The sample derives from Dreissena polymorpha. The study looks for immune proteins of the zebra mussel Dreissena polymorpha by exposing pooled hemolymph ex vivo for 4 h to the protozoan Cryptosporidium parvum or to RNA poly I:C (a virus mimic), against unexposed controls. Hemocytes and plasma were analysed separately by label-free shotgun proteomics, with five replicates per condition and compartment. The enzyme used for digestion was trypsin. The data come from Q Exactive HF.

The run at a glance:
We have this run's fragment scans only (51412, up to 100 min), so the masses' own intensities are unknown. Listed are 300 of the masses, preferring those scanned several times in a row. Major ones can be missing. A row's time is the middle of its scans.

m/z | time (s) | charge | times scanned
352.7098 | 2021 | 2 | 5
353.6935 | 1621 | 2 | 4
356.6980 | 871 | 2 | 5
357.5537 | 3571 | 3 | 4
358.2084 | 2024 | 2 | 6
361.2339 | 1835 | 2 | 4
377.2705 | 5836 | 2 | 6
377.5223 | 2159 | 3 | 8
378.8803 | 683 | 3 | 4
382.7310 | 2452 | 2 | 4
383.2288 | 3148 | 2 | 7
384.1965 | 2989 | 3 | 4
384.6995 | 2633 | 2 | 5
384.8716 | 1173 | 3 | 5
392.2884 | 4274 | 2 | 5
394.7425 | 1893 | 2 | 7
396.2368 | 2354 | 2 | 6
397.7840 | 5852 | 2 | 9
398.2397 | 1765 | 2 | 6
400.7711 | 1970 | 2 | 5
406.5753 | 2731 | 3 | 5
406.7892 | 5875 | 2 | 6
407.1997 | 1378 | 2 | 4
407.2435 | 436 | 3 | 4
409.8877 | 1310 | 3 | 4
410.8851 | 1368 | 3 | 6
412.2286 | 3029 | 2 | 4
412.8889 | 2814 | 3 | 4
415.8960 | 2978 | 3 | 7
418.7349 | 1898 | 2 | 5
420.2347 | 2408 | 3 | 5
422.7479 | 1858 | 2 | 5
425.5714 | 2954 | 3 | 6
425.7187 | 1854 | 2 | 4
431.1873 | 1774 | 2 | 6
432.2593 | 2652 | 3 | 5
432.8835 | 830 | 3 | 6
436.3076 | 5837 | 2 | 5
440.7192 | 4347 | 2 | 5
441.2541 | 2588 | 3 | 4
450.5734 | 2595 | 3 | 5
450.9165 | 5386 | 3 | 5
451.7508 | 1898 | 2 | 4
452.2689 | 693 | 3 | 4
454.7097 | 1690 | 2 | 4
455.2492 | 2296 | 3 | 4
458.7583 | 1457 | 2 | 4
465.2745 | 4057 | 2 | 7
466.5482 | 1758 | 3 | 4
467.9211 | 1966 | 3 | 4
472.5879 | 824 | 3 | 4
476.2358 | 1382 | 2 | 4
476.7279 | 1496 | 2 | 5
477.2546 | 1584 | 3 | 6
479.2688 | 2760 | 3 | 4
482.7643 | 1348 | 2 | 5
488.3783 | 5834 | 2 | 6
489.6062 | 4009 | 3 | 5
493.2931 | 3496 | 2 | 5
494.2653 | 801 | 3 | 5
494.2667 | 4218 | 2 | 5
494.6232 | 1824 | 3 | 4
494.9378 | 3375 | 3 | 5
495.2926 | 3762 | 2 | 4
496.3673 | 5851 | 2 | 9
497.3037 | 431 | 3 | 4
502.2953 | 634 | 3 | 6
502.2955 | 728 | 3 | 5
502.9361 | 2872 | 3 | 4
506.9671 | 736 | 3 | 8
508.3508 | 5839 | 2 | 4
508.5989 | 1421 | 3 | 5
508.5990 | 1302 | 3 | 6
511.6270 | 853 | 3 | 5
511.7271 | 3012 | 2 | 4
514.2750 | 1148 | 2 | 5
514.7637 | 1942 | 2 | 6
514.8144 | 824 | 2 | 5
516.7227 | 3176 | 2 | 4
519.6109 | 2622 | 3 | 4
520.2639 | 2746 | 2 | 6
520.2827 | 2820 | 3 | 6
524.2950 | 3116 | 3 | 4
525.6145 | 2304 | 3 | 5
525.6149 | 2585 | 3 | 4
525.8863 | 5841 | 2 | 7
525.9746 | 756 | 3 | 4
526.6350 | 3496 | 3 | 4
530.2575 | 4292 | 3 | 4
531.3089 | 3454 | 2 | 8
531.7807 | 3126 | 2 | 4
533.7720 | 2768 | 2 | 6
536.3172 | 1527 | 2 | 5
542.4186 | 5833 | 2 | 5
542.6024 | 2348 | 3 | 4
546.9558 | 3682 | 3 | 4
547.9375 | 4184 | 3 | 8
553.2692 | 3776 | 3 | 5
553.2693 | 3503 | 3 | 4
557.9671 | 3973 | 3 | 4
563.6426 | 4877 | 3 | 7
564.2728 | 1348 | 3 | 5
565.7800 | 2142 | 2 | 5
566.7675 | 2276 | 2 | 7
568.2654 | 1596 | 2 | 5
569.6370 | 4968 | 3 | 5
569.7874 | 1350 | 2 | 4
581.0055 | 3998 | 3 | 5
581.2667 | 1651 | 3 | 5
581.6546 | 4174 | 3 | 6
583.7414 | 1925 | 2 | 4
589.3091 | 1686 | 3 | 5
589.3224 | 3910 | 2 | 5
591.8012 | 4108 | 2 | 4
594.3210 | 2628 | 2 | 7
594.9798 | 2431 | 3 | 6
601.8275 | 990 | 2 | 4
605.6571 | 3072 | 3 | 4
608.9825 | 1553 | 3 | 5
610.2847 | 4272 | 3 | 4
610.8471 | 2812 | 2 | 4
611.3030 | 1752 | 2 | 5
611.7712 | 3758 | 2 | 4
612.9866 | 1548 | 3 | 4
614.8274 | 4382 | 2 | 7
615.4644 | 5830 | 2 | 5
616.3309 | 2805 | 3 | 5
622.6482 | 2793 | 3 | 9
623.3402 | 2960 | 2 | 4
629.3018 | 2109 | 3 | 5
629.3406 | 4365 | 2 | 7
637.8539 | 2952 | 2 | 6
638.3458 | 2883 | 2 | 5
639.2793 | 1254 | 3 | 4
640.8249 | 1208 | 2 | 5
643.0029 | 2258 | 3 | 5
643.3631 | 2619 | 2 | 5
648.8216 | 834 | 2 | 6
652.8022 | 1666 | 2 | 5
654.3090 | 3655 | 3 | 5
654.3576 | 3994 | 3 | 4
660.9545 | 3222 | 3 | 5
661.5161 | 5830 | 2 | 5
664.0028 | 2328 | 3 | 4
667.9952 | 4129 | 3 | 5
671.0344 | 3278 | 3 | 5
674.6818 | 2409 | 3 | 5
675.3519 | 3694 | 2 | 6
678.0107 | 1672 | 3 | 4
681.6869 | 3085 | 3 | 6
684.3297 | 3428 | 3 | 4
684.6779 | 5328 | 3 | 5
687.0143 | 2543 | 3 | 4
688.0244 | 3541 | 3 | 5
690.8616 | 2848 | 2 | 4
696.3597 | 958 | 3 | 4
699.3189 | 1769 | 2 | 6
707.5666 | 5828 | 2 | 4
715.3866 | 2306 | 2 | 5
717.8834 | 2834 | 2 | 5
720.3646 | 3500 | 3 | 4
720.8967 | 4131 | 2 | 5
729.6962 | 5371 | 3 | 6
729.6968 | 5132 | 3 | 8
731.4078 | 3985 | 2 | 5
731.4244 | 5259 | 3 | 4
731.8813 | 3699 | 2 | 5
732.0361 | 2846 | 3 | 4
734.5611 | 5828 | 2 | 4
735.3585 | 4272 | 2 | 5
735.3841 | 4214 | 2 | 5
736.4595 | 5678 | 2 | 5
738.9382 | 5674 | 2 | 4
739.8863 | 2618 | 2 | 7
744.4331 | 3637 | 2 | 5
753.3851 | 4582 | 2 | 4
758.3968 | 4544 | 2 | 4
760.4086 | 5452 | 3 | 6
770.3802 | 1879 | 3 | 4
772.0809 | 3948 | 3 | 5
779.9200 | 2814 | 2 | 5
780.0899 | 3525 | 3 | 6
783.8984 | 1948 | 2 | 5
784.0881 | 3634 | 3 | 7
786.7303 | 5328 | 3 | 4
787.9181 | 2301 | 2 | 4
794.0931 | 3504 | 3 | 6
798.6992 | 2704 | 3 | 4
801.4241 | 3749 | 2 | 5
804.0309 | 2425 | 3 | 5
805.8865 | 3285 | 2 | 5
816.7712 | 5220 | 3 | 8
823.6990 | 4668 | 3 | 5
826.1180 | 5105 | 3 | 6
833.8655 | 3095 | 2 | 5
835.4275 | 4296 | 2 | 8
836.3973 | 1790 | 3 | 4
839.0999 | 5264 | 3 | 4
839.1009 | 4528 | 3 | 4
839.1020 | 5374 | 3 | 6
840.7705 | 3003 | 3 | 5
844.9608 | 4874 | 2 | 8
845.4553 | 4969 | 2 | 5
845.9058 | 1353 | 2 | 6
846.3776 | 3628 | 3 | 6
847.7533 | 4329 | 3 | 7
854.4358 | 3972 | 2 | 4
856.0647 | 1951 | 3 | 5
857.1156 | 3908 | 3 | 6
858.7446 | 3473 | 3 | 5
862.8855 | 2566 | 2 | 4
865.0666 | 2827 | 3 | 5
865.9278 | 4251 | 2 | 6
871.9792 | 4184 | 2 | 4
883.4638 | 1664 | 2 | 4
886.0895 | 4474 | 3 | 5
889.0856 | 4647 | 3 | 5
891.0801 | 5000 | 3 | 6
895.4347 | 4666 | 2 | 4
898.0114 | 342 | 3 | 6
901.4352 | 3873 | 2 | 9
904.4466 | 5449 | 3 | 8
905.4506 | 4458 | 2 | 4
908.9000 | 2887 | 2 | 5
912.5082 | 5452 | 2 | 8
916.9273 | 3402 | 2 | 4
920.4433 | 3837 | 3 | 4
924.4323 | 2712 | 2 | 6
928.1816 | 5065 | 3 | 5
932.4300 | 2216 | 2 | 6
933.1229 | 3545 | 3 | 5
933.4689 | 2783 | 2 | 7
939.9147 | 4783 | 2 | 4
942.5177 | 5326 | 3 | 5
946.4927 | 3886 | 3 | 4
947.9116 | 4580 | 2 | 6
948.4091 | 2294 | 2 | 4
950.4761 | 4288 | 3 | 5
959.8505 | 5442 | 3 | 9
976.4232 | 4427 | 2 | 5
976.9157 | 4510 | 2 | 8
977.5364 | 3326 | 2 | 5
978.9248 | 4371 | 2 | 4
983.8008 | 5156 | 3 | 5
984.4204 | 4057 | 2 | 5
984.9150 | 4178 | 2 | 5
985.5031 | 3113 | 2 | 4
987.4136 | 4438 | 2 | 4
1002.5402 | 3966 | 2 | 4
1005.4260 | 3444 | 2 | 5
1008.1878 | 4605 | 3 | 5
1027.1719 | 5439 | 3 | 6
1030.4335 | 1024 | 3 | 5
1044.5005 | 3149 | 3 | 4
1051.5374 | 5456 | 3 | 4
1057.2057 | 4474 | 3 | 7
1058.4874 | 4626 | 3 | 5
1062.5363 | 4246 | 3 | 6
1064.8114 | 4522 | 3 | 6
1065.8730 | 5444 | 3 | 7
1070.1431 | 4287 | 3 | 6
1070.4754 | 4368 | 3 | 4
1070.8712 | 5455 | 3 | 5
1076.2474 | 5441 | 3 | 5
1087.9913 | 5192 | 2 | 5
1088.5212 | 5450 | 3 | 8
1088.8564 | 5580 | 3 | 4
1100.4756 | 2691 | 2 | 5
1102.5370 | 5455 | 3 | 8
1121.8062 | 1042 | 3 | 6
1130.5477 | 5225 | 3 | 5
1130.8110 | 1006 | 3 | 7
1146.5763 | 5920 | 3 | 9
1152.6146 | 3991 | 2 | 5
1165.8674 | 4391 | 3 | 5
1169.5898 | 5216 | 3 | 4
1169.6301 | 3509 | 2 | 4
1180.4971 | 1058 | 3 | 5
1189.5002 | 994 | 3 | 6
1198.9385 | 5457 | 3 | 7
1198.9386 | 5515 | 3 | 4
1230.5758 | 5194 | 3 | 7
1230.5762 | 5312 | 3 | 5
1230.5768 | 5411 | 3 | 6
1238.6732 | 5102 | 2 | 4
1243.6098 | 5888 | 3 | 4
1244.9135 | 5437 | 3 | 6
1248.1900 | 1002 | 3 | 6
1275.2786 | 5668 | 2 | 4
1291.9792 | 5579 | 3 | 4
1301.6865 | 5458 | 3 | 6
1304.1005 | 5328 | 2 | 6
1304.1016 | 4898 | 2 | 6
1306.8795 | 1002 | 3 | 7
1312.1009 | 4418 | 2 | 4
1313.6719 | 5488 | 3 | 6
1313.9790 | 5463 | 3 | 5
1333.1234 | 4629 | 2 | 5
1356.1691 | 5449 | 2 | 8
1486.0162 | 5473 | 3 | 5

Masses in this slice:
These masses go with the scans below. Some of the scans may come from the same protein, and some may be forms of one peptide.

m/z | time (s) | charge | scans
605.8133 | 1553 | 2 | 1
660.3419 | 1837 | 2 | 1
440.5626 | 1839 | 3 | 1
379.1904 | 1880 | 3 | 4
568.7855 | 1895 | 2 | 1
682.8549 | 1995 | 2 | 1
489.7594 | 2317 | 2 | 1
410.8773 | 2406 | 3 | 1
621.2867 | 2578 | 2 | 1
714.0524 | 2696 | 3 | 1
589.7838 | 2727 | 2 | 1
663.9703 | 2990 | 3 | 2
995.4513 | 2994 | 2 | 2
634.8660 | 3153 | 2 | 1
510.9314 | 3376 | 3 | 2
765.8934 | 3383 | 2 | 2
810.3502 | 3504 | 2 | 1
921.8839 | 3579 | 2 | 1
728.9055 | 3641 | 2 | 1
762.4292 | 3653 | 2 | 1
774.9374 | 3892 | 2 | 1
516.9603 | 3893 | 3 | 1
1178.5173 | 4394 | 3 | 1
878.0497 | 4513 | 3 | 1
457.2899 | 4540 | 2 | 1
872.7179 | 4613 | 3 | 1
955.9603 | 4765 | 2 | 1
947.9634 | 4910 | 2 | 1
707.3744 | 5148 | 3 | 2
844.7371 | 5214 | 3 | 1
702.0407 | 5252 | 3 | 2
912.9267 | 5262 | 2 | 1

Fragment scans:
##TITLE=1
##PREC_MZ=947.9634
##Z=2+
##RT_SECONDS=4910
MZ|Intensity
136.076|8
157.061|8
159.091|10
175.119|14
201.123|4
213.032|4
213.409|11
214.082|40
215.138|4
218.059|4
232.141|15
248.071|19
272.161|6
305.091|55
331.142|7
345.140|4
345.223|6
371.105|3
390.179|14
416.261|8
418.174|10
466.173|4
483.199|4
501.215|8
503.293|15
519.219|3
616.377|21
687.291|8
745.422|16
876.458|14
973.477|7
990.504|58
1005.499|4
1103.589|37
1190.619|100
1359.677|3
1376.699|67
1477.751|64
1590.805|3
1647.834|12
Putative IDs:
#1 SC[Carbamidomethyl]GLTWSINMELSALGR - high, 99%
From: Transglutaminase-like domain-containing protein (DPMN_169876, A0A9D4DXB5)
Annotation:
immonium W: 159.091
y1: 175.119
internal SI: 201.123
internal LT: 215.138
internal C[Carbamidomethyl]G: 218.059
y2: 232.141
b2: 248.071
internal GLT: 272.161
b3: 305.091
internal C[Carbamidomethyl]GL: 331.142
y3: 345.223
a4: 390.179
y4: 416.261
b4: 418.174
b5-18: 501.215
y5: 503.293
b5: 519.219
y6: 616.377
b6-18: 687.291
y7: 745.422
y8: 876.458
y9-17: 973.477
y9: 990.504
y10: 1103.589
y11: 1190.619
y12-17: 1359.677
y12: 1376.699
y13: 1477.751
y15: 1647.834

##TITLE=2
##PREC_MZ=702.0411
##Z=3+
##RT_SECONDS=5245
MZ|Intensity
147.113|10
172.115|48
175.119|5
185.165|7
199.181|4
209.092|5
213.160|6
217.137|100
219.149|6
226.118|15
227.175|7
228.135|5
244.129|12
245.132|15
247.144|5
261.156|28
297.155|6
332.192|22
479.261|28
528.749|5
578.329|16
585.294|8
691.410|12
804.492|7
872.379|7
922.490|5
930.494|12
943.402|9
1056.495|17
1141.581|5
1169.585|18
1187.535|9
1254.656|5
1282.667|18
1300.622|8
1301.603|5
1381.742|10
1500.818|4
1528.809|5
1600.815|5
Putative IDs:
#1 MLNEDELRDAILLVFANK - high, 99%
From: Uncharacterized protein (DPMN_059123, A0A9D4C3D2)
Annotation:
y1: 147.113
internal LV-28: 185.165
internal IL-28: 199.181
internal LV: 213.160
a2: 217.137
internal VF-28: 219.149
internal IL: 227.175
internal LN: 228.135
y2-17: 244.129
b2: 245.132
internal VF: 247.144
y2: 261.156
y3: 332.192
y4: 479.261
y5: 578.329
y6: 691.410
y7: 804.492
b16(2+): 922.490
y16(2+): 930.494
b10: 1187.535
b11: 1300.622

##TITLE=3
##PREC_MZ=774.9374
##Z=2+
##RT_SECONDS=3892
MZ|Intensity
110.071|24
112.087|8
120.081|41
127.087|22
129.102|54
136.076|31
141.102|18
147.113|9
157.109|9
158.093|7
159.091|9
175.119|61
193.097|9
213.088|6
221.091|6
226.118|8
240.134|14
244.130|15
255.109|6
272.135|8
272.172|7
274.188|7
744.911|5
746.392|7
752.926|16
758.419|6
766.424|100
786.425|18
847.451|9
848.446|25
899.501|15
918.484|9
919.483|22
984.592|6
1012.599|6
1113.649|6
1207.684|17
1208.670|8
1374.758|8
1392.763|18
Putative IDs:
#1 RGQPFTVIITFNR - high, 99%
From: Transglutaminase-like domain-containing protein (DPMN_169876, A0A9D4DXB5)
Annotation:
immonium R-17: 112.087
immonium F: 120.081
y1-18: 157.109
y1-17: 158.093
y1: 175.119
internal QP: 226.118
y2-17: 272.135
parent-17(2+): 766.424
b7: 786.425
b8: 899.501
b9: 1012.599
b10: 1113.649
y10: 1207.684
b12: 1374.758
y12: 1392.763

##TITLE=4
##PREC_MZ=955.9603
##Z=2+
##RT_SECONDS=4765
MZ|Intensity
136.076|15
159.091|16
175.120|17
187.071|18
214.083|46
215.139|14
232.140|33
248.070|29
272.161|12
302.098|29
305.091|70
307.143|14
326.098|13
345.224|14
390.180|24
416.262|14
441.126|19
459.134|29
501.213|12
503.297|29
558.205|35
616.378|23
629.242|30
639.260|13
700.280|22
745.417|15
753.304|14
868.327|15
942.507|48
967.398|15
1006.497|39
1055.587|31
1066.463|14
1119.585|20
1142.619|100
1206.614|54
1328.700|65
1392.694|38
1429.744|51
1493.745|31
Compared with scan 1, the neutral mass is about 15.99 Da heavier. Recurring here: scan 1's b3, y1, y2, y3, y4, y5, y6 and y7. Shifted by that mass: scan 1's y9 to 1006.497, y10 to 1119.585, y11 to 1206.614, y12 to 1392.694, y13 to 1493.745.
Putative IDs:
#1 SC[Carbamidomethyl]GLTWSINM[Oxidation]ELSALGR - high, 99%
From: Transglutaminase-like domain-containing protein (DPMN_169876, A0A9D4DXB5)
Annotation:
immonium W: 159.091
y1: 175.120
y2: 232.140
b2: 248.070
internal GLT: 272.161
b3: 305.091
y3: 345.224
y4: 416.262
b5-18: 501.213
y5: 503.297
y6: 616.378
y7: 745.417
y9-64: 942.507
y9: 1006.497
y10-64: 1055.587
y10: 1119.585
y11-64: 1142.619
y11: 1206.614
y12-64: 1328.700
y12: 1392.694
y13-64: 1429.744
y13: 1493.745

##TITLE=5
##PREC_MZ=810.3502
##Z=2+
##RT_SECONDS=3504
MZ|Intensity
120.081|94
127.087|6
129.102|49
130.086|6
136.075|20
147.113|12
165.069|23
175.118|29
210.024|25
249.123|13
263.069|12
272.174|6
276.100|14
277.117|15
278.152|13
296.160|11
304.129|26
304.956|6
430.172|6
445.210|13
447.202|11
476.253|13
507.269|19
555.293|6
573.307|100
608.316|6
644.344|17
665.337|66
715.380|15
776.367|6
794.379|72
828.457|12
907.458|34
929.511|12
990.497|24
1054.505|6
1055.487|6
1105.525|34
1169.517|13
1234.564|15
Putative IDs:
#1 SSFEDM[Oxidation]IEGTGFQR - fairly high, 90%
From: 2-oxoglutarate dehydrogenase E1 component/KDG C-terminal domain-containing protein (DPMN_024576, A0A9D4LPZ9)
Annotation:
immonium F: 120.081
y1: 175.118
internal FE-28: 249.123
internal DM[Oxidation]: 263.069
internal FE: 277.117
b3-18: 304.129
y4: 507.269
y5: 608.316
y6: 665.337
y7-18: 776.367
y7: 794.379
y8: 907.458
y9-64: 990.497
y9: 1054.505
y10-64: 1105.525
y10: 1169.517
y11-64: 1234.564

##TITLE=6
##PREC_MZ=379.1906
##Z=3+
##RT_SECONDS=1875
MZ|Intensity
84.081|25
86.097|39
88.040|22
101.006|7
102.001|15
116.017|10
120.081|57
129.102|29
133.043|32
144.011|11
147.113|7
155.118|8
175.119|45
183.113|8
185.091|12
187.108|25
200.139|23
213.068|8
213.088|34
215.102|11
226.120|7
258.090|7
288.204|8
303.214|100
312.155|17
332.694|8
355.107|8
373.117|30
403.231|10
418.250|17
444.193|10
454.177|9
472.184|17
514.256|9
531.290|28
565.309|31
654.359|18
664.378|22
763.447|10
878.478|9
Putative IDs:
#1 C[Carbamidomethyl]PDVVFDKR - high, 99%
From: Secreted protein (DPMN_145269, A0A9D4J0V7)
Annotation:
immonium K-17: 84.081
immonium D: 88.040
immonium F: 120.081
a1: 133.043
y1: 175.119
internal PD-28: 185.091
internal DV-28: 187.108
internal PD: 213.088
internal DV: 215.102
b2: 258.090
y2: 303.214
internal PDV: 312.155
y5(2+): 332.694
b3-18: 355.107
b3: 373.117
a4: 444.193
b4-18: 454.177
b4: 472.184
y4: 565.309
y5: 664.378
y6: 763.447
y7: 878.478

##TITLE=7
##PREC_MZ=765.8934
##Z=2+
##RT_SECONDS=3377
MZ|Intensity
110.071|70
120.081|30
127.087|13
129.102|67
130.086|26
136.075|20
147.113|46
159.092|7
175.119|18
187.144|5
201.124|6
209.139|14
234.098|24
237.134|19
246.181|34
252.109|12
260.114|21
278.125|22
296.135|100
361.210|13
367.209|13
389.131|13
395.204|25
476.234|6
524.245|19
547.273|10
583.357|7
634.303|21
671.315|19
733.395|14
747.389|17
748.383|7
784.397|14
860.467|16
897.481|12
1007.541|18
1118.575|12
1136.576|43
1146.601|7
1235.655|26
Putative IDs:
#1 GTHVEFILSADDVK - high, 99%
From: Transglutaminase-like domain-containing protein (DPMN_169876, A0A9D4DXB5)
Annotation:
immonium H: 110.071
immonium F: 120.081
y1-18: 129.102
y1-17: 130.086
y1: 147.113
internal LS: 201.124
internal HV-28: 209.139
internal HV: 237.134
y2: 246.181
b3-18: 278.125
b3: 296.135
y3: 361.210
a4: 367.209
internal SADD: 389.131
b4: 395.204
y4: 476.234
b5: 524.245
y5: 547.273
y6: 634.303
b6: 671.315
y7: 747.389
b7: 784.397
y8: 860.467
b8: 897.481
y9: 1007.541
y10-18: 1118.575
y10: 1136.576
y11: 1235.655

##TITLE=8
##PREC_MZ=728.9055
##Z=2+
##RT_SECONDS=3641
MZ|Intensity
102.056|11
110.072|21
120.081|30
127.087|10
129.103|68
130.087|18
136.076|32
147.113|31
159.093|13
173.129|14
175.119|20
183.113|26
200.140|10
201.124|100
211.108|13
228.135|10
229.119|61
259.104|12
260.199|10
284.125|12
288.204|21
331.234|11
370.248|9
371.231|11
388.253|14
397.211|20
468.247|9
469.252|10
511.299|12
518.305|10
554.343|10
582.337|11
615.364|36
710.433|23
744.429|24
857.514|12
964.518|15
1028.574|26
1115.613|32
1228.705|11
Putative IDs:
#1 EVLSGNIENIQIK - high, 99%
From: inositol-polyphosphate 5-phosphatase (DPMN_165987, A0A9D4F0Q2)
Annotation:
a1: 102.056
y1-18: 129.103
y1-17: 130.087
y1: 147.113
internal NI-28: 200.140
a2: 201.124
b2-18: 211.108
internal NI: 228.135
b2: 229.119
internal SGN: 259.104
y2: 260.199
y3-18: 370.248
y3-17: 371.231
y3: 388.253
b5-18: 468.247
y6: 744.429
y7: 857.514
y9: 1028.574
y10: 1115.613
y11: 1228.705

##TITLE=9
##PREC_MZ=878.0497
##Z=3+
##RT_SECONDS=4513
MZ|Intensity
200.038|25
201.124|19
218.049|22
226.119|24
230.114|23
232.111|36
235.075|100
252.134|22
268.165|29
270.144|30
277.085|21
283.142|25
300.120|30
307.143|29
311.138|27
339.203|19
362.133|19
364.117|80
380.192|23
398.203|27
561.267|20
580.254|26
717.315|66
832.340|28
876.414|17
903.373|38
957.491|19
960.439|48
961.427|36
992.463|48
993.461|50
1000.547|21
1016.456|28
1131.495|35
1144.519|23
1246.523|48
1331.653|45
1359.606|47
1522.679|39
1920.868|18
Putative IDs:
#1 SM[Oxidation]EYSVPATQYLDDLADHC[Carbamidomethyl]LC[Carbamidomethyl]K - high, 99%
From: a variant or close relative of Transglutaminase-like domain-containing protein (DPMN_169876, A0A9D4DXB5)
Annotation:
internal TQ: 230.114
b2: 235.075
internal PAT-18: 252.134
internal VPA: 268.165
internal PAT: 270.144
internal M[Oxidation]E: 277.085
b3-64: 300.120
y2: 307.143
b3: 364.117
internal PATQ: 398.203
internal PATQY: 561.267
y4: 580.254
y5: 717.315
y6: 832.340
y7: 903.373
y16(2+): 960.439
y8: 1016.456
y9: 1131.495
y10: 1246.523
y11: 1359.606
y12: 1522.679

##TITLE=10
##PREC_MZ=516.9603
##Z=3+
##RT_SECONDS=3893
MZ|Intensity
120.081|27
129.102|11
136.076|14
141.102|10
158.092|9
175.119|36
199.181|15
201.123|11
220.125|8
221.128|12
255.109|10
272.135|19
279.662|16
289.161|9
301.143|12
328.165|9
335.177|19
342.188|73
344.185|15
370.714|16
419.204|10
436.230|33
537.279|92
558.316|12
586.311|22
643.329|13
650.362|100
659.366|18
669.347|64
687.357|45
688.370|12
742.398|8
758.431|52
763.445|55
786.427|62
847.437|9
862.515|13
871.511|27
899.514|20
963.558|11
Same neutral mass as scan 3, at another charge and at about the same time. Shared peaks include scan 3's b7, b8 and y1.
Putative IDs:
#1 RGQPFTVIITFNR - high, 99%
From: Transglutaminase-like domain-containing protein (DPMN_169876, A0A9D4DXB5)
Annotation:
immonium F: 120.081
y1-17: 158.092
y1: 175.119
internal TV: 201.123
b4(2+): 220.125
y2-17: 272.135
y2: 289.161
b6-18(2+): 335.177
b3: 342.188
b6(2+): 344.185
y3-17: 419.204
y3: 436.230
y4: 537.279
a5: 558.316
b5: 586.311
y5: 650.362
y11-18(2+): 659.366
b6-18: 669.347
b6: 687.357
y12-17(2+): 688.370
a7: 758.431
y6: 763.445
b7: 786.427
y7: 862.515
a8: 871.511
b8: 899.514
y8: 963.558

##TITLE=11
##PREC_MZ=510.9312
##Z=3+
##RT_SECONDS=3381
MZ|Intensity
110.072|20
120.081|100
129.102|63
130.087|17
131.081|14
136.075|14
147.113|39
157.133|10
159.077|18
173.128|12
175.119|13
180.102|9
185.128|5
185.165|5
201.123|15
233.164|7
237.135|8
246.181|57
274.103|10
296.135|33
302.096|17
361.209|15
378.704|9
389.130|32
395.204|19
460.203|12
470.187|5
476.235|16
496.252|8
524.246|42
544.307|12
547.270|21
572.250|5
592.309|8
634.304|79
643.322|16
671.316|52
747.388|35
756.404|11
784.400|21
Same neutral mass as scan 7, at another charge and at about the same time. Shared peaks include that scan's b7, y1, y2, y3, y4, y5, y6 and y7.
Putative IDs:
#1 GTHVEFILSADDVK - high, 99%
From: Transglutaminase-like domain-containing protein (DPMN_169876, A0A9D4DXB5)
Annotation:
immonium H: 110.072
immonium F: 120.081
y1-18: 129.102
y1-17: 130.087
a2: 131.081
y1: 147.113
b2: 159.077
internal LS-28: 173.128
internal LS: 201.123
internal HV: 237.135
y2: 246.181
internal SAD: 274.103
b3: 296.135
internal ADD: 302.096
y3: 361.209
internal SADD: 389.130
b4: 395.204
y4: 476.235
a5: 496.252
b5: 524.246
y5: 547.270
y6: 634.304
a6: 643.322
b6: 671.316
y7: 747.388
a7: 756.404
b7: 784.400

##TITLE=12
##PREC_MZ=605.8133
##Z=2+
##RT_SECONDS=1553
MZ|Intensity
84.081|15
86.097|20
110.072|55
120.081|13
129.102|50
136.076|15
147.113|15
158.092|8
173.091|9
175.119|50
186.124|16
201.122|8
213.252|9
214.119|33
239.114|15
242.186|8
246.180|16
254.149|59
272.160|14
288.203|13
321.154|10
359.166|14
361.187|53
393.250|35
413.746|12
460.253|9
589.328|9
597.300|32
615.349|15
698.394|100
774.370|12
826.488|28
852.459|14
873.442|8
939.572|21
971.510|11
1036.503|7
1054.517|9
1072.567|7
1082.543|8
Putative IDs:
#1 RSDTSINVYR - high, 99%
From: Transglutaminase-like domain-containing protein (DPMN_169876, A0A9D4DXB5)
Annotation:
immonium L/I: 86.097
immonium Y: 136.076
y1-17: 158.092
y1: 175.119
y2-17: 321.154
b3: 359.166
parent-17(2+): 597.300
b7: 774.370
y7: 852.459
b8: 873.442
b9: 1036.503
y9: 1054.517

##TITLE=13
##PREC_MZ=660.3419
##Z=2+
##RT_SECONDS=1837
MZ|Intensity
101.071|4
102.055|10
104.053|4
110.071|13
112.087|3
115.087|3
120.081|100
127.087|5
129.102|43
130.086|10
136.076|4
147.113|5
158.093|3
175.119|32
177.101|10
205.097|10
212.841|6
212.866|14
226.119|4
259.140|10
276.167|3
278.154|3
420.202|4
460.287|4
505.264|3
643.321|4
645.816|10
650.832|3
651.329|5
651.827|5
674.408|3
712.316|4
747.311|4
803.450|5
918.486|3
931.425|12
Putative IDs:
#1 MNRDETIAITR - high, 99%
From: 2-oxoglutarate dehydrogenase E1 component/KDG C-terminal domain-containing protein (DPMN_024576, A0A9D4LPZ9)
Annotation:
immonium E: 102.055
immonium M: 104.053
immonium R-17: 112.087
y1-17: 158.093
y1: 175.119
y2-17: 259.140
y2: 276.167
y4: 460.287
parent-18(2+): 651.329
parent-17(2+): 651.827
y6: 674.408
b6: 747.311
y7: 803.450
y8: 918.486
b8: 931.425

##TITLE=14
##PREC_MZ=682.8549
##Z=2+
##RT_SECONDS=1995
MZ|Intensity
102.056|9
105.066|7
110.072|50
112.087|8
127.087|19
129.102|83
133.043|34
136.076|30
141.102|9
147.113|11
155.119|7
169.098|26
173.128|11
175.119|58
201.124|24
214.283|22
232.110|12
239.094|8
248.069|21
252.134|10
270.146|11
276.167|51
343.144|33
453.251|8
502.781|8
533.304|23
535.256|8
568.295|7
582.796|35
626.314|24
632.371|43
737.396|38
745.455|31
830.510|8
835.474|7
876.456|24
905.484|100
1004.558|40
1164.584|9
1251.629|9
Putative IDs:
#1 ISC[Carbamidomethyl]VC[Carbamidomethyl]IVKETR - high, 99%
From: a variant or close relative of Transglutaminase-like domain-containing protein (DPMN_169876, A0A9D4DXB5)
Annotation:
immonium E: 102.056
immonium R-17: 112.087
immonium C(cam): 133.043
a2: 173.128
y1: 175.119
b2: 201.124
internal SC[Carbamidomethyl]: 248.069
y2: 276.167
b3-18: 343.144
y7(2+): 453.251
y8(2+): 502.781
y4: 533.304
y9(2+): 582.796
y10(2+): 626.314
y5: 632.371
y6: 745.455
y7: 905.484
y8: 1004.558
y9: 1164.584
y10: 1251.629

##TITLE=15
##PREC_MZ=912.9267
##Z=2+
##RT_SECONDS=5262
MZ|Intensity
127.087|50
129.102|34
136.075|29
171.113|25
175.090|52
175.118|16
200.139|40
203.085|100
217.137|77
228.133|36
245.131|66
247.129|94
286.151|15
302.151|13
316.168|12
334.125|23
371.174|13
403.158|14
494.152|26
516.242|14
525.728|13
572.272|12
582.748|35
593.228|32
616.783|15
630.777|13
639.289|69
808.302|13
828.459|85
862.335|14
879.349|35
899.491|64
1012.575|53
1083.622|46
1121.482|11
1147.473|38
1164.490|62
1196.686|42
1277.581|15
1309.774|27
Putative IDs:
#1 MAMC[Carbamidomethyl]VNTAK[Carbamyl]NIVAMLD - fairly high, 90%
From: Glyoxylate reductase/hydroxypyruvate reductase (DPMN_168423, A0A9D4F1R7)
Annotation:
internal VA: 171.113
a2: 175.090
internal NI-28: 200.139
b2: 203.085
internal ML-28: 217.137
internal NI: 228.133
internal ML: 245.131
y2: 247.129
internal K[Carbamyl]N: 286.151
internal VAM: 302.151
internal AML: 316.168
b3: 334.125
b4: 494.152
b9(2+): 525.728
b10(2+): 582.748
b5: 593.228
b11-17(2+): 630.777
b11(2+): 639.289
b7: 808.302
b8-17: 862.335
b8: 879.349
b10-17: 1147.473
b10: 1164.490
b11: 1277.581

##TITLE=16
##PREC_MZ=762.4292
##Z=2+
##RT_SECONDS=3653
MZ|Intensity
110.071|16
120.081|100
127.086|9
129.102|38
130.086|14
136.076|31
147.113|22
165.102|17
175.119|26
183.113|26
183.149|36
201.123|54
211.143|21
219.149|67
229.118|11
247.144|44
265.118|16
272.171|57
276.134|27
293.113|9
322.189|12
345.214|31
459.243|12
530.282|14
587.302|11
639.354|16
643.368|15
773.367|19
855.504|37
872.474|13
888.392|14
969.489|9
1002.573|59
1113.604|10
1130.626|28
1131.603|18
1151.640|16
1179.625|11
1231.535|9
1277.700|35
Putative IDs:
#1 FVFQFGSRPLPTK - fairly high, 90%
From: Transglutaminase-like domain-containing protein (DPMN_169876, A0A9D4DXB5)
Annotation:
immonium F: 120.081
y1-18: 129.102
y1-17: 130.086
y1: 147.113
internal PL-28: 183.149
internal PL: 211.143
a2: 219.149
b2: 247.144
internal FQ: 276.134
y3: 345.214
y11(2+): 639.354
y8: 855.504
b8: 969.489
y9: 1002.573
y10-17: 1113.604
y10: 1130.626
a10: 1151.640
b10: 1179.625
y11: 1277.700

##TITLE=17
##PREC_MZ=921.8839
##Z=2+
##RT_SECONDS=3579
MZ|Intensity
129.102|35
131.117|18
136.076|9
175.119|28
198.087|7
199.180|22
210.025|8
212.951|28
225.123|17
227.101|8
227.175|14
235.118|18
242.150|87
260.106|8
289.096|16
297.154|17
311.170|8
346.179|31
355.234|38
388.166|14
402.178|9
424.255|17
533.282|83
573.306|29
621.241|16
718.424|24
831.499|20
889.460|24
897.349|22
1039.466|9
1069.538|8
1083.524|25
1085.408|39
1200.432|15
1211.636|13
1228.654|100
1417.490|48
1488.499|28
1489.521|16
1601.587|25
Putative IDs:
#1 IQLAGC[Carbamidomethyl]DGMFEC[Carbamidomethyl]DNGR - high, 99%
From: Uncharacterized protein (DPMN_025763, A0A9D4LS31)
Annotation:
y1: 175.119
b2-17: 225.123
b2: 242.150
internal AGC[Carbamidomethyl]: 289.096
y3: 346.179
b3: 355.234
internal LAGC[Carbamidomethyl]: 402.178
y5: 621.241
y7: 897.349
y9: 1085.408
y10: 1200.432
y12: 1417.490
y14: 1601.587

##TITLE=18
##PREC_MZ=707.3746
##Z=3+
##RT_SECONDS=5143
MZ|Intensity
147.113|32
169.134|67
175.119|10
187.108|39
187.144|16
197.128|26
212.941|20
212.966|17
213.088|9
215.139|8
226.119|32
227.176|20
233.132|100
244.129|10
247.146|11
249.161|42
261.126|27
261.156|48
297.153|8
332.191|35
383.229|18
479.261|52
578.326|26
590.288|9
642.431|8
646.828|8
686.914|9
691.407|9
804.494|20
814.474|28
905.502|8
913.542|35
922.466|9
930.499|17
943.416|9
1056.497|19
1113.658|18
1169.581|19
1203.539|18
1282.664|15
Against scan 2, the neutral mass is about 16.00 Da heavier. Shared peaks include that scan's y1, y2, y3, y4, y5, y6 and y7. Moved by the same mass, divided by the ion's charge: scan 2's b2 to 261.126, b10 to 1203.539, b16(2+) to 930.499.
Putative IDs:
#1 M[Oxidation]LNEDELRDAILLVFANK - high, 99%
From: Uncharacterized protein (DPMN_059123, A0A9D4C3D2)
Annotation:
y1: 147.113
b2-64: 197.128
internal IL: 227.176
a2: 233.132
y2-17: 244.129
b2: 261.126
y2: 261.156
y3: 332.191
y4: 479.261
y5: 578.326
y12(2+): 686.914
y6: 691.407
y7: 804.494
b16(2+): 930.499
b10: 1203.539
Probable co-eluting peptide: SVITVVGDLLLQR/2 at m/z 706.93, with y1 175.119, b2 187.108, y5 642.431, y7 814.474, y8 913.542, y10 1113.658

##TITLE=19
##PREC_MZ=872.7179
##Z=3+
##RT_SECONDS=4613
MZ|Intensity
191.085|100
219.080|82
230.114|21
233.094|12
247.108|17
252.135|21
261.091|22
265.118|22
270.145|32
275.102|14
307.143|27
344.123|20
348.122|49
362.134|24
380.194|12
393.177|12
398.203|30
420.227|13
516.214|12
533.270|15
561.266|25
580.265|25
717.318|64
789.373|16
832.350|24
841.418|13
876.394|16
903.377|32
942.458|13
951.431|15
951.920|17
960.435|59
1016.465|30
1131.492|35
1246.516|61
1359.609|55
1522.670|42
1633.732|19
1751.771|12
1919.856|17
Against scan 9, this peptide measures about 16.00 Da lighter. Recurring here: scan 9's y6, y7, y8, y9, y10, y11, y12 and y16(2+). Shifted by that mass: scan 9's b2 to 219.080, b3 to 348.122.
Putative IDs:
#1 SMEYSVPATQYLDDLADHC[Carbamidomethyl]LC[Carbamidomethyl]K - high, 99%
From: a variant or close relative of Transglutaminase-like domain-containing protein (DPMN_169876, A0A9D4DXB5)
Annotation:
a2: 191.085
b2: 219.080
internal TQ: 230.114
internal ME-28: 233.094
internal PAT-18: 252.135
internal ME: 261.091
internal PAT: 270.145
y2: 307.143
b3: 348.122
internal TQY: 393.177
internal PATQ: 398.203
y3: 420.227
internal PATQY: 561.266
y4: 580.265
y5: 717.318
y6: 832.350
y14(2+): 876.394
y7: 903.377
y16-18(2+): 951.431
y16-17(2+): 951.920
y16(2+): 960.435
y8: 1016.465
y9: 1131.492
y10: 1246.516
y11: 1359.609
y12: 1522.670
y14: 1751.771
y16: 1919.856

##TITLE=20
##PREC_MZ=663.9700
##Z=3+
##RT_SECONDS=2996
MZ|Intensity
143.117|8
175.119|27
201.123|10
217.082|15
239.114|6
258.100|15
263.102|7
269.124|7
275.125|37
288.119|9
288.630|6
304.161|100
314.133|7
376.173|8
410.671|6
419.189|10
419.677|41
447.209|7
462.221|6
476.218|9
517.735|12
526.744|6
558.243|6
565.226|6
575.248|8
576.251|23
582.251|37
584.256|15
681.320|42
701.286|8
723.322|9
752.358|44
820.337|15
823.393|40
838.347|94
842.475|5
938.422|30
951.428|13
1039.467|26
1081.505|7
Putative IDs:
#1 HHTAEFDITDAAVYDER - high, 99%
From: Transglutaminase-like domain-containing protein (DPMN_169876, A0A9D4DXB5)
Annotation:
y1: 175.119
internal TD: 217.082
internal HT: 239.114
internal FD: 263.102
b2: 275.125
internal TDA: 288.119
b5(2+): 288.630
y2: 304.161
b3: 376.173
b7-18(2+): 410.671
y3: 419.189
b7(2+): 419.677
b4: 447.209
b8(2+): 476.218
b9-18(2+): 517.735
b9(2+): 526.744
b5-18: 558.243
y4-17: 565.226
b10-18(2+): 575.248
b5: 576.251
y4: 582.251
b10(2+): 584.256
y5: 681.320
b6: 723.322
y6: 752.358
b7-18: 820.337
y7: 823.393
b7: 838.347
y8: 938.422
b8: 951.428
y9: 1039.467

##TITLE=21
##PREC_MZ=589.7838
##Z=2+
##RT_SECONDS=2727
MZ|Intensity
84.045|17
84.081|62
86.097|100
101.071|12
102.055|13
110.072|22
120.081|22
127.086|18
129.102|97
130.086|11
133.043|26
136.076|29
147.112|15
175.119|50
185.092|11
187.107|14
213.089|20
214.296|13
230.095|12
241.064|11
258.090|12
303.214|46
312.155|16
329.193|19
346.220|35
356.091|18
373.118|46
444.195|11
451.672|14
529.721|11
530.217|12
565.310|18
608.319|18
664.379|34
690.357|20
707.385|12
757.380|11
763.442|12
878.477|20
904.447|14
Against scan 6, the neutral mass is about 43.00 Da heavier. Recurring here: that scan's b2, b3 and y1. Shifted by that mass: that scan's y2 to 346.220, y4 to 608.319, y5 to 707.385.
Putative IDs:
#1 C[Carbamidomethyl]PDVVFDK[Carbamyl]R - medium, 80%
From: Secreted protein (DPMN_145269, A0A9D4J0V7), if the peptide is right
Annotation:
immonium F: 120.081
a1: 133.043
y1: 175.119
a2: 230.095
b2: 258.090
internal PDV: 312.155
y2-17: 329.193
y2: 346.220
b3: 373.118
y4: 608.319
y5-17: 690.357
y5: 707.385
y7-17: 904.447

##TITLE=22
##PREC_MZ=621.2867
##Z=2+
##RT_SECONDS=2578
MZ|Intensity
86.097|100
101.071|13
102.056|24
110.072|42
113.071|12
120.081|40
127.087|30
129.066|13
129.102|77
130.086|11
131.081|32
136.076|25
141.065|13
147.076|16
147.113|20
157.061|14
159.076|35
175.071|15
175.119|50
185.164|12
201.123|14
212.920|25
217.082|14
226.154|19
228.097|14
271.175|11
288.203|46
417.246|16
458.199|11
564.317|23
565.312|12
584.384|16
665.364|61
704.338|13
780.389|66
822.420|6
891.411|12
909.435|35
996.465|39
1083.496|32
Putative IDs:
#1 ASSSEDTFELR - high, 99%
From: Uncharacterized protein (DPMN_025763, A0A9D4LS31)
Annotation:
immonium L/I: 86.097
immonium E: 102.056
immonium F: 120.081
a2: 131.081
b2-18: 141.065
internal SS-28: 147.076
internal SS-18: 157.061
b2: 159.076
internal SS: 175.071
y1: 175.119
internal SE: 217.082
b3-18: 228.097
y2-17: 271.175
y2: 288.203
y3: 417.246
y4: 564.317
y5: 665.364
y6: 780.389
y7: 909.435
y8: 996.465
y9: 1083.496

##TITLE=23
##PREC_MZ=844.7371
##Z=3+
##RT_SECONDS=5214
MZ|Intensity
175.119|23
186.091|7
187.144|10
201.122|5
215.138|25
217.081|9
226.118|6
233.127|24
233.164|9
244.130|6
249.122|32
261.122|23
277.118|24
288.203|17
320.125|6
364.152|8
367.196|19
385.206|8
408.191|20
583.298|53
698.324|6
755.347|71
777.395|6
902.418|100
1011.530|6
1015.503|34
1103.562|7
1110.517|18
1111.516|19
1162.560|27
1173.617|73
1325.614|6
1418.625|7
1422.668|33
Putative IDs:
#1 FETDQFDKVPYFIFGDFNFR - high, 99%
From: inositol-polyphosphate 5-phosphatase (DPMN_165987, A0A9D4F0Q2)
Annotation:
y1: 175.119
internal TD: 217.081
internal PY-28: 233.127
internal DK: 244.130
a2: 249.122
internal PY: 261.122
b2: 277.118
internal FGD: 320.125
internal PYF: 408.191
y4: 583.298
y5: 698.324
y6: 755.347
y7: 902.418
y8: 1015.503
b9: 1110.517
b9 iso1: 1111.516
y9: 1162.560
y10: 1325.614
y11: 1422.668

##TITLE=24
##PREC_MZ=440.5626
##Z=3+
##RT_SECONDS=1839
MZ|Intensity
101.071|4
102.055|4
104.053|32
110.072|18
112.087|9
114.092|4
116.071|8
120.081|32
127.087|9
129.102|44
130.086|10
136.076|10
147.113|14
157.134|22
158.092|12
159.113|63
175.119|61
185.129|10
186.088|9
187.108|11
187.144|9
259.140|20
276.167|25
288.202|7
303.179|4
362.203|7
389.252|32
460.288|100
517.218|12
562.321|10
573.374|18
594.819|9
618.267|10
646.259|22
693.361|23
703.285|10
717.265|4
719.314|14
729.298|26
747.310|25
Same neutral mass as scan 13, in a different charge state and at about the same time. Shared peaks include scan 13's b6, y1, y2 and y4.
Putative IDs:
#1 MNRDETIAITR - high, 99%
From: 2-oxoglutarate dehydrogenase E1 component/KDG C-terminal domain-containing protein (DPMN_024576, A0A9D4LPZ9)
Annotation:
immonium E: 102.055
immonium M: 104.053
immonium R-17: 112.087
internal IA-28: 157.134
y1-17: 158.092
y1: 175.119
internal IA: 185.129
y2-17: 259.140
y2: 276.167
y3: 389.252
y4: 460.288
b4: 517.218
y5: 573.374
y10(2+): 594.819
a5: 618.267
b5: 646.259
a6: 719.314
b6-18: 729.298
b6: 747.310

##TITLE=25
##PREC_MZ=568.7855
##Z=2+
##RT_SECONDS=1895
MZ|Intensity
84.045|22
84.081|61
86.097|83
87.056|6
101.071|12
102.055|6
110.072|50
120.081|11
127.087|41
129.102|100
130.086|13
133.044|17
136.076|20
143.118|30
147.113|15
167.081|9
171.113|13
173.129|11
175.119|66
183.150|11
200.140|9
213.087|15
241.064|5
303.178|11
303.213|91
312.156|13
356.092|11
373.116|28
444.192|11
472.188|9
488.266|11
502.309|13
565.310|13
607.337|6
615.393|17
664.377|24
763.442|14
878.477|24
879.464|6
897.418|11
Putative IDs:
#1 C[Carbamidomethyl]PDVVFDKR isolated at M+1 - high, 99%
From: Secreted protein (DPMN_145269, A0A9D4J0V7)
Annotation:
immonium K-17: 84.081
immonium F: 120.081
a1: 133.044
y1: 175.119
y2: 303.213
internal PDV: 312.156
b3: 373.116
a4: 444.192
b4: 472.188
y8(2+): 488.266
y4: 565.310
y5: 664.377
y6: 763.442
y7: 878.477

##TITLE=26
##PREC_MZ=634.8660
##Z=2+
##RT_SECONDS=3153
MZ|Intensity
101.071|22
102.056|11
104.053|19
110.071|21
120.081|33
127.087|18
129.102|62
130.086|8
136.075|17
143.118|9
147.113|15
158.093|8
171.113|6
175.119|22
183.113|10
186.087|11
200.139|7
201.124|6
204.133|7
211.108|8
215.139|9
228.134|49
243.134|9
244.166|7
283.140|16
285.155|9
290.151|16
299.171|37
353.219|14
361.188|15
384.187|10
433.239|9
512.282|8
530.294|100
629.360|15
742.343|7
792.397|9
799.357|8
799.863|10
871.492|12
Putative IDs:
#1 INAVELVPGQTK - high, 99%
From: a variant or close relative of Transglutaminase-like domain-containing protein (DPMN_169876, A0A9D4DXB5)
Annotation:
immonium Q: 101.071
immonium E: 102.056
y1-18: 129.102
y1-17: 130.086
y1: 147.113
a2: 200.139
b2-17: 211.108
b2: 228.134
internal PGQ: 283.140
internal NAV: 285.155
b3: 299.171
internal PGQT: 384.187
y4: 433.239
y5-18: 512.282
y5: 530.294
y6: 629.360
y8: 871.492

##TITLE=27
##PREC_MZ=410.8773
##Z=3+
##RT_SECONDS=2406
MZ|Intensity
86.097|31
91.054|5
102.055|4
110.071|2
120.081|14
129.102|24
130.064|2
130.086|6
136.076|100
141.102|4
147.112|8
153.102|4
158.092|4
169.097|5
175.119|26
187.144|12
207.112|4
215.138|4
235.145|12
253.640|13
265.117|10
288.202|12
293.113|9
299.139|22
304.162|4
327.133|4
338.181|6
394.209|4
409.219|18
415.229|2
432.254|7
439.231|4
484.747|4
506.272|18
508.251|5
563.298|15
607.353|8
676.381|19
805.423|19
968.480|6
Putative IDs:
#1 VYYELMKER - high, 99%
From: 2-oxoglutarate dehydrogenase E1 component/KDG C-terminal domain-containing protein (DPMN_024576, A0A9D4LPZ9)
Annotation:
immonium L/I: 86.097
immonium E: 102.055
immonium Y: 136.076
y1-17: 158.092
y1: 175.119
a2: 235.145
internal YE-28: 265.117
internal YE: 293.113
internal YY-28: 299.139
y2: 304.162
internal YY: 327.133
y6-18(2+): 394.209
y3-17: 415.229
y3: 432.254
y7(2+): 484.747
y4: 563.298
y5: 676.381
y6: 805.423
y7: 968.480

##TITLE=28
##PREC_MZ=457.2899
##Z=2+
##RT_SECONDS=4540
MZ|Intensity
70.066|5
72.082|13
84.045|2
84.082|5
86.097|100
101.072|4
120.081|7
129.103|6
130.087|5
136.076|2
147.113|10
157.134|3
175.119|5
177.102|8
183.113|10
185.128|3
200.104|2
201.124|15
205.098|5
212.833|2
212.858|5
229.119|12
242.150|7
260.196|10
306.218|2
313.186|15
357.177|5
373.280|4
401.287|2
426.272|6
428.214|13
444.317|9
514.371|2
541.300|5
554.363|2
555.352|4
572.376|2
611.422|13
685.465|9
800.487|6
Putative IDs:
#1 LDLQALLK - high, 99%
From: inositol-polyphosphate 5-phosphatase (DPMN_165987, A0A9D4F0Q2)
Annotation:
immonium Q-17: 84.045
immonium K-17: 84.082
immonium L/I: 86.097
immonium Q: 101.072
y1-18: 129.103
y1-17: 130.087
y1: 147.113
internal AL-28: 157.134
internal AL: 185.128
internal QA: 200.104
a2: 201.124
b2: 229.119
internal LQ: 242.150
y2: 260.196
internal LQA: 313.186
internal DLQ: 357.177
y3: 373.280
internal LQAL: 426.272
internal DLQA: 428.214
y4: 444.317
b5: 541.300
y5-17: 555.352
y5: 572.376
y6: 685.465
y7: 800.487

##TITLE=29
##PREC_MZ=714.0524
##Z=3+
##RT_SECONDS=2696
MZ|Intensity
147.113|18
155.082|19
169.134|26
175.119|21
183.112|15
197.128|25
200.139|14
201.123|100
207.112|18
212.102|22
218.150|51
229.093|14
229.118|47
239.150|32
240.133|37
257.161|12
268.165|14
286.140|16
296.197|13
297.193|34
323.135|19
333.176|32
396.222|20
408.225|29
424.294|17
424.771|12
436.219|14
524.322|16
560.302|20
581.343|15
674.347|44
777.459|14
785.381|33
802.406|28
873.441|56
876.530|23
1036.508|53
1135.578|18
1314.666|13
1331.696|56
Putative IDs:
#1 VEGPGIQKPVVYAQNNIDAK - high, 99%
From: a variant or close relative of Transglutaminase-like domain-containing protein (DPMN_169876, A0A9D4DXB5)
Annotation:
y1: 147.113
internal GP: 155.082
internal PV-28: 169.134
internal PV: 197.128
y2-18: 200.139
a2: 201.123
internal GPG: 212.102
y2: 218.150
internal NN: 229.093
b2: 229.118
internal QK: 257.161
internal PGI: 268.165
b3: 286.140
internal PVV: 296.197
y3: 333.176
b8-18(2+): 396.222
internal KPVV: 424.294
internal PGIQK: 524.322
y5: 560.302
y6: 674.347
y7-17: 785.381
y7: 802.406
y8: 873.441
y9: 1036.508
y10: 1135.578
y12-17: 1314.666
y12: 1331.696

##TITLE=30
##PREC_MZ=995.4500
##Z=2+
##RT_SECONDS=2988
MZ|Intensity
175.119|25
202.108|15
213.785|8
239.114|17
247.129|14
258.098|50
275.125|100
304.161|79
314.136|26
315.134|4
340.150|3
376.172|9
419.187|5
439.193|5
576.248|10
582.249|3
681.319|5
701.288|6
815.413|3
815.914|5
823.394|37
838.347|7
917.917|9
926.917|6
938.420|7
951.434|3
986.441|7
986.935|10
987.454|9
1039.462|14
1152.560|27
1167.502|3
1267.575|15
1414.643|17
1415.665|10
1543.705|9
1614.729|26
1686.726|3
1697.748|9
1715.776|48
The same neutral mass as scan 20, at another charge and at about the same time. Recurring here: that scan's y1, y2, y3, y4, y5, y7, y8 and y9.
Putative IDs:
#1 HHTAEFDITDAAVYDER - high, 99%
From: Transglutaminase-like domain-containing protein (DPMN_169876, A0A9D4DXB5)
Annotation:
y1: 175.119
internal HT: 239.114
a2: 247.129
b2: 275.125
y2: 304.161
b3: 376.172
y3: 419.187
internal HTAE: 439.193
b5: 576.248
y4: 582.249
y5: 681.319
y7: 823.394
b7: 838.347
y16-18(2+): 917.917
y16(2+): 926.917
y8: 938.420
b8: 951.434
parent-18(2+): 986.441
parent-17(2+): 986.935
y9: 1039.462
y10: 1152.560
b10: 1167.502
y11: 1267.575
y12: 1414.643
y13: 1543.705
y14: 1614.729
b15: 1686.726
y15-18: 1697.748
y15: 1715.776

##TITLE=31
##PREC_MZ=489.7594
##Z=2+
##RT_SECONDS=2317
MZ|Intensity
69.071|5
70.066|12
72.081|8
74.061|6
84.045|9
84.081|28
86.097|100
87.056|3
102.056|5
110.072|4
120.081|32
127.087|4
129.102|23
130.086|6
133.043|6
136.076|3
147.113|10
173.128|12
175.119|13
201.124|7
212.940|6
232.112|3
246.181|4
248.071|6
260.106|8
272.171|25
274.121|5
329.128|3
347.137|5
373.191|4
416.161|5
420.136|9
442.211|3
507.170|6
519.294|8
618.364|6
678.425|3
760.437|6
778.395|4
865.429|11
Compared with scan 14, the neutral mass is about 386.19 Da lighter. Recurring here: scan 14's b2. Moved by the same mass: scan 14's y4 to 147.113 (y1 here), y5 to 246.181 (y2 here), y7 to 519.294 (y4 here), y8 to 618.364 (y5 here), y9 to 778.395 (y6 here).
Putative IDs:
#1 ISC[Carbamidomethyl]VC[Carbamidomethyl]IVK - high, 99%
From: a variant or close relative of Transglutaminase-like domain-containing protein (DPMN_169876, A0A9D4DXB5)
Annotation:
immonium V: 72.081
immonium K-17: 84.081
immonium L/I: 86.097
y1-18: 129.102
y1-17: 130.086
immonium C(cam): 133.043
y1: 147.113
a2: 173.128
b2: 201.124
internal C[Carbamidomethyl]V-28: 232.112
y2: 246.181
internal SC[Carbamidomethyl]: 248.071
internal C[Carbamidomethyl]V: 260.106
internal C[Carbamidomethyl]I: 274.121
internal SC[Carbamidomethyl]V-18: 329.128
internal SC[Carbamidomethyl]V: 347.137
internal VC[Carbamidomethyl]I: 373.191
internal C[Carbamidomethyl]VC[Carbamidomethyl]: 420.136
b4-18: 442.211
internal SC[Carbamidomethyl]VC[Carbamidomethyl]: 507.170
y4: 519.294
y5: 618.364
y6: 778.395
y7: 865.429

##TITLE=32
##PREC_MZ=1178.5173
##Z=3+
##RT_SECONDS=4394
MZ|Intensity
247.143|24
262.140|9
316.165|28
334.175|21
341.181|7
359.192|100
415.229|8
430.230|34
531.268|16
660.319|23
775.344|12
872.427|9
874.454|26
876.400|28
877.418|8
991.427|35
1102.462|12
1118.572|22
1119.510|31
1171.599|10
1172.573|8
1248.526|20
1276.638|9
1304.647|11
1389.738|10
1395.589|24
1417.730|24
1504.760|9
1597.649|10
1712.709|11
Putative IDs:
#1 FVSVNGNRPFWLSGGSDDSDFEQDTDETAPDK isolated at M+1 - high, 99%
From: Transglutaminase-like domain-containing protein (DPMN_169876, A0A9D4DXB5)
Annotation:
b2: 247.143
y2: 262.140
b3-18: 316.165
b3: 334.175
y3-18: 341.181
y3: 359.192
b4-18: 415.229
y4: 430.230
y5: 531.268
y6: 660.319
y7: 775.344
b8: 874.454
y8: 876.400
y9: 991.427
y10-17: 1102.462
b10: 1118.572
y11: 1248.526
b11: 1304.647
a12: 1389.738
y12: 1395.589
b12: 1417.730
b13: 1504.760
y14: 1597.649
y15: 1712.709

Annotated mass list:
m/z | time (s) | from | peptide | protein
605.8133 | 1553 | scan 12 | RSDTSINVYR | Transglutaminase-like domain-containing protein (A0A9D4DXB5)
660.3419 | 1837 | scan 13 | MNRDETIAITR | 2-oxoglutarate dehydrogenase E1 component/KDG C-terminal domain-containing protein (A0A9D4LPZ9)
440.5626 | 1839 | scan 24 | MNRDETIAITR | 2-oxoglutarate dehydrogenase E1 component/KDG C-terminal domain-containing protein (A0A9D4LPZ9)
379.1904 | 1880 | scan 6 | C[Carbamidomethyl]PDVVFDKR | Secreted protein (A0A9D4J0V7)
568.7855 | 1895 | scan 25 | C[Carbamidomethyl]PDVVFDKR isolated at M+1 | Secreted protein (A0A9D4J0V7)
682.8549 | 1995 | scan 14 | ISC[Carbamidomethyl]VC[Carbamidomethyl]IVKETR | a variant or close relative of Transglutaminase-like domain-containing protein (A0A9D4DXB5)
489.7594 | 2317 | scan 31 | ISC[Carbamidomethyl]VC[Carbamidomethyl]IVK | a variant or close relative of Transglutaminase-like domain-containing protein (A0A9D4DXB5)
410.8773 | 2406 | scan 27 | VYYELMKER | 2-oxoglutarate dehydrogenase E1 component/KDG C-terminal domain-containing protein (A0A9D4LPZ9)
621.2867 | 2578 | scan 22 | ASSSEDTFELR | Uncharacterized protein (A0A9D4LS31)
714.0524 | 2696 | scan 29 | VEGPGIQKPVVYAQNNIDAK | a variant or close relative of Transglutaminase-like domain-containing protein (A0A9D4DXB5)
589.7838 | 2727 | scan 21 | C[Carbamidomethyl]PDVVFDK[Carbamyl]R (uncertain) | Secreted protein (A0A9D4J0V7), if the peptide is right
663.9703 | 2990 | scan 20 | HHTAEFDITDAAVYDER | Transglutaminase-like domain-containing protein (A0A9D4DXB5)
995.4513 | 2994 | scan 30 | HHTAEFDITDAAVYDER | Transglutaminase-like domain-containing protein (A0A9D4DXB5)
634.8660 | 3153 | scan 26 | INAVELVPGQTK | a variant or close relative of Transglutaminase-like domain-containing protein (A0A9D4DXB5)
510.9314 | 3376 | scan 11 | GTHVEFILSADDVK | Transglutaminase-like domain-containing protein (A0A9D4DXB5)
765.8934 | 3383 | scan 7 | GTHVEFILSADDVK | Transglutaminase-like domain-containing protein (A0A9D4DXB5)
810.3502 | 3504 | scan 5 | SSFEDM[Oxidation]IEGTGFQR | 2-oxoglutarate dehydrogenase E1 component/KDG C-terminal domain-containing protein (A0A9D4LPZ9)
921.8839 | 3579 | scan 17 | IQLAGC[Carbamidomethyl]DGMFEC[Carbamidomethyl]DNGR | Uncharacterized protein (A0A9D4LS31)
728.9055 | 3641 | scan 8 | EVLSGNIENIQIK | inositol-polyphosphate 5-phosphatase (A0A9D4F0Q2)
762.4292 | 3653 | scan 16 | FVFQFGSRPLPTK | Transglutaminase-like domain-containing protein (A0A9D4DXB5)
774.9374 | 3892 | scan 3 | RGQPFTVIITFNR | Transglutaminase-like domain-containing protein (A0A9D4DXB5)
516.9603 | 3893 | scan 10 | RGQPFTVIITFNR | Transglutaminase-like domain-containing protein (A0A9D4DXB5)
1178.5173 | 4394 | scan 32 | FVSVNGNRPFWLSGGSDDSDFEQDTDETAPDK isolated at M+1 | Transglutaminase-like domain-containing protein (A0A9D4DXB5)
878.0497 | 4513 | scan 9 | SM[Oxidation]EYSVPATQYLDDLADHC[Carbamidomethyl]LC[Carbamidomethyl]K | a variant or close relative of Transglutaminase-like domain-containing protein (A0A9D4DXB5)
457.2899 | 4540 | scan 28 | LDLQALLK | inositol-polyphosphate 5-phosphatase (A0A9D4F0Q2)
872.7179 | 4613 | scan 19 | SMEYSVPATQYLDDLADHC[Carbamidomethyl]LC[Carbamidomethyl]K | a variant or close relative of Transglutaminase-like domain-containing protein (A0A9D4DXB5)
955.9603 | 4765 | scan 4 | SC[Carbamidomethyl]GLTWSINM[Oxidation]ELSALGR | Transglutaminase-like domain-containing protein (A0A9D4DXB5)
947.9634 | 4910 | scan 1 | SC[Carbamidomethyl]GLTWSINMELSALGR | Transglutaminase-like domain-containing protein (A0A9D4DXB5)
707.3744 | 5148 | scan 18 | M[Oxidation]LNEDELRDAILLVFANK | Uncharacterized protein (A0A9D4C3D2)
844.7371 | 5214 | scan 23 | FETDQFDKVPYFIFGDFNFR | inositol-polyphosphate 5-phosphatase (A0A9D4F0Q2)
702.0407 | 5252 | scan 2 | MLNEDELRDAILLVFANK | Uncharacterized protein (A0A9D4C3D2)
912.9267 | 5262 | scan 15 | MAMC[Carbamidomethyl]VNTAK[Carbamyl]NIVAMLD | Glyoxylate reductase/hydroxypyruvate reductase (A0A9D4F1R7)

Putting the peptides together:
- Scans 1, 3, 4, 7, 9, 10, 11, 12, 14, 16, 19, 20, 26, 29, 30, 31 and 32: 12 peptides of Transglutaminase-like domain-containing protein (DPMN_169876, A0A9D4DXB5) or of its close relatives.
- Scans 5, 13, 24 and 27: 3 peptides of 2-oxoglutarate dehydrogenase E1 component/KDG C-terminal domain-containing protein (DPMN_024576, A0A9D4LPZ9). These scans cover residues 14-27, 52-60 and 63-73 of its 86 residues.
- Scans 8, 23 and 28: 3 peptides of inositol-polyphosphate 5-phosphatase (DPMN_165987, A0A9D4F0Q2). These scans cover residues 130-142 and 213-240 of its 625 residues.
- Scans 17 and 22: 2 peptides of Uncharacterized protein (DPMN_025763, A0A9D4LS31). These scans cover residues 509-535 of its 943 residues.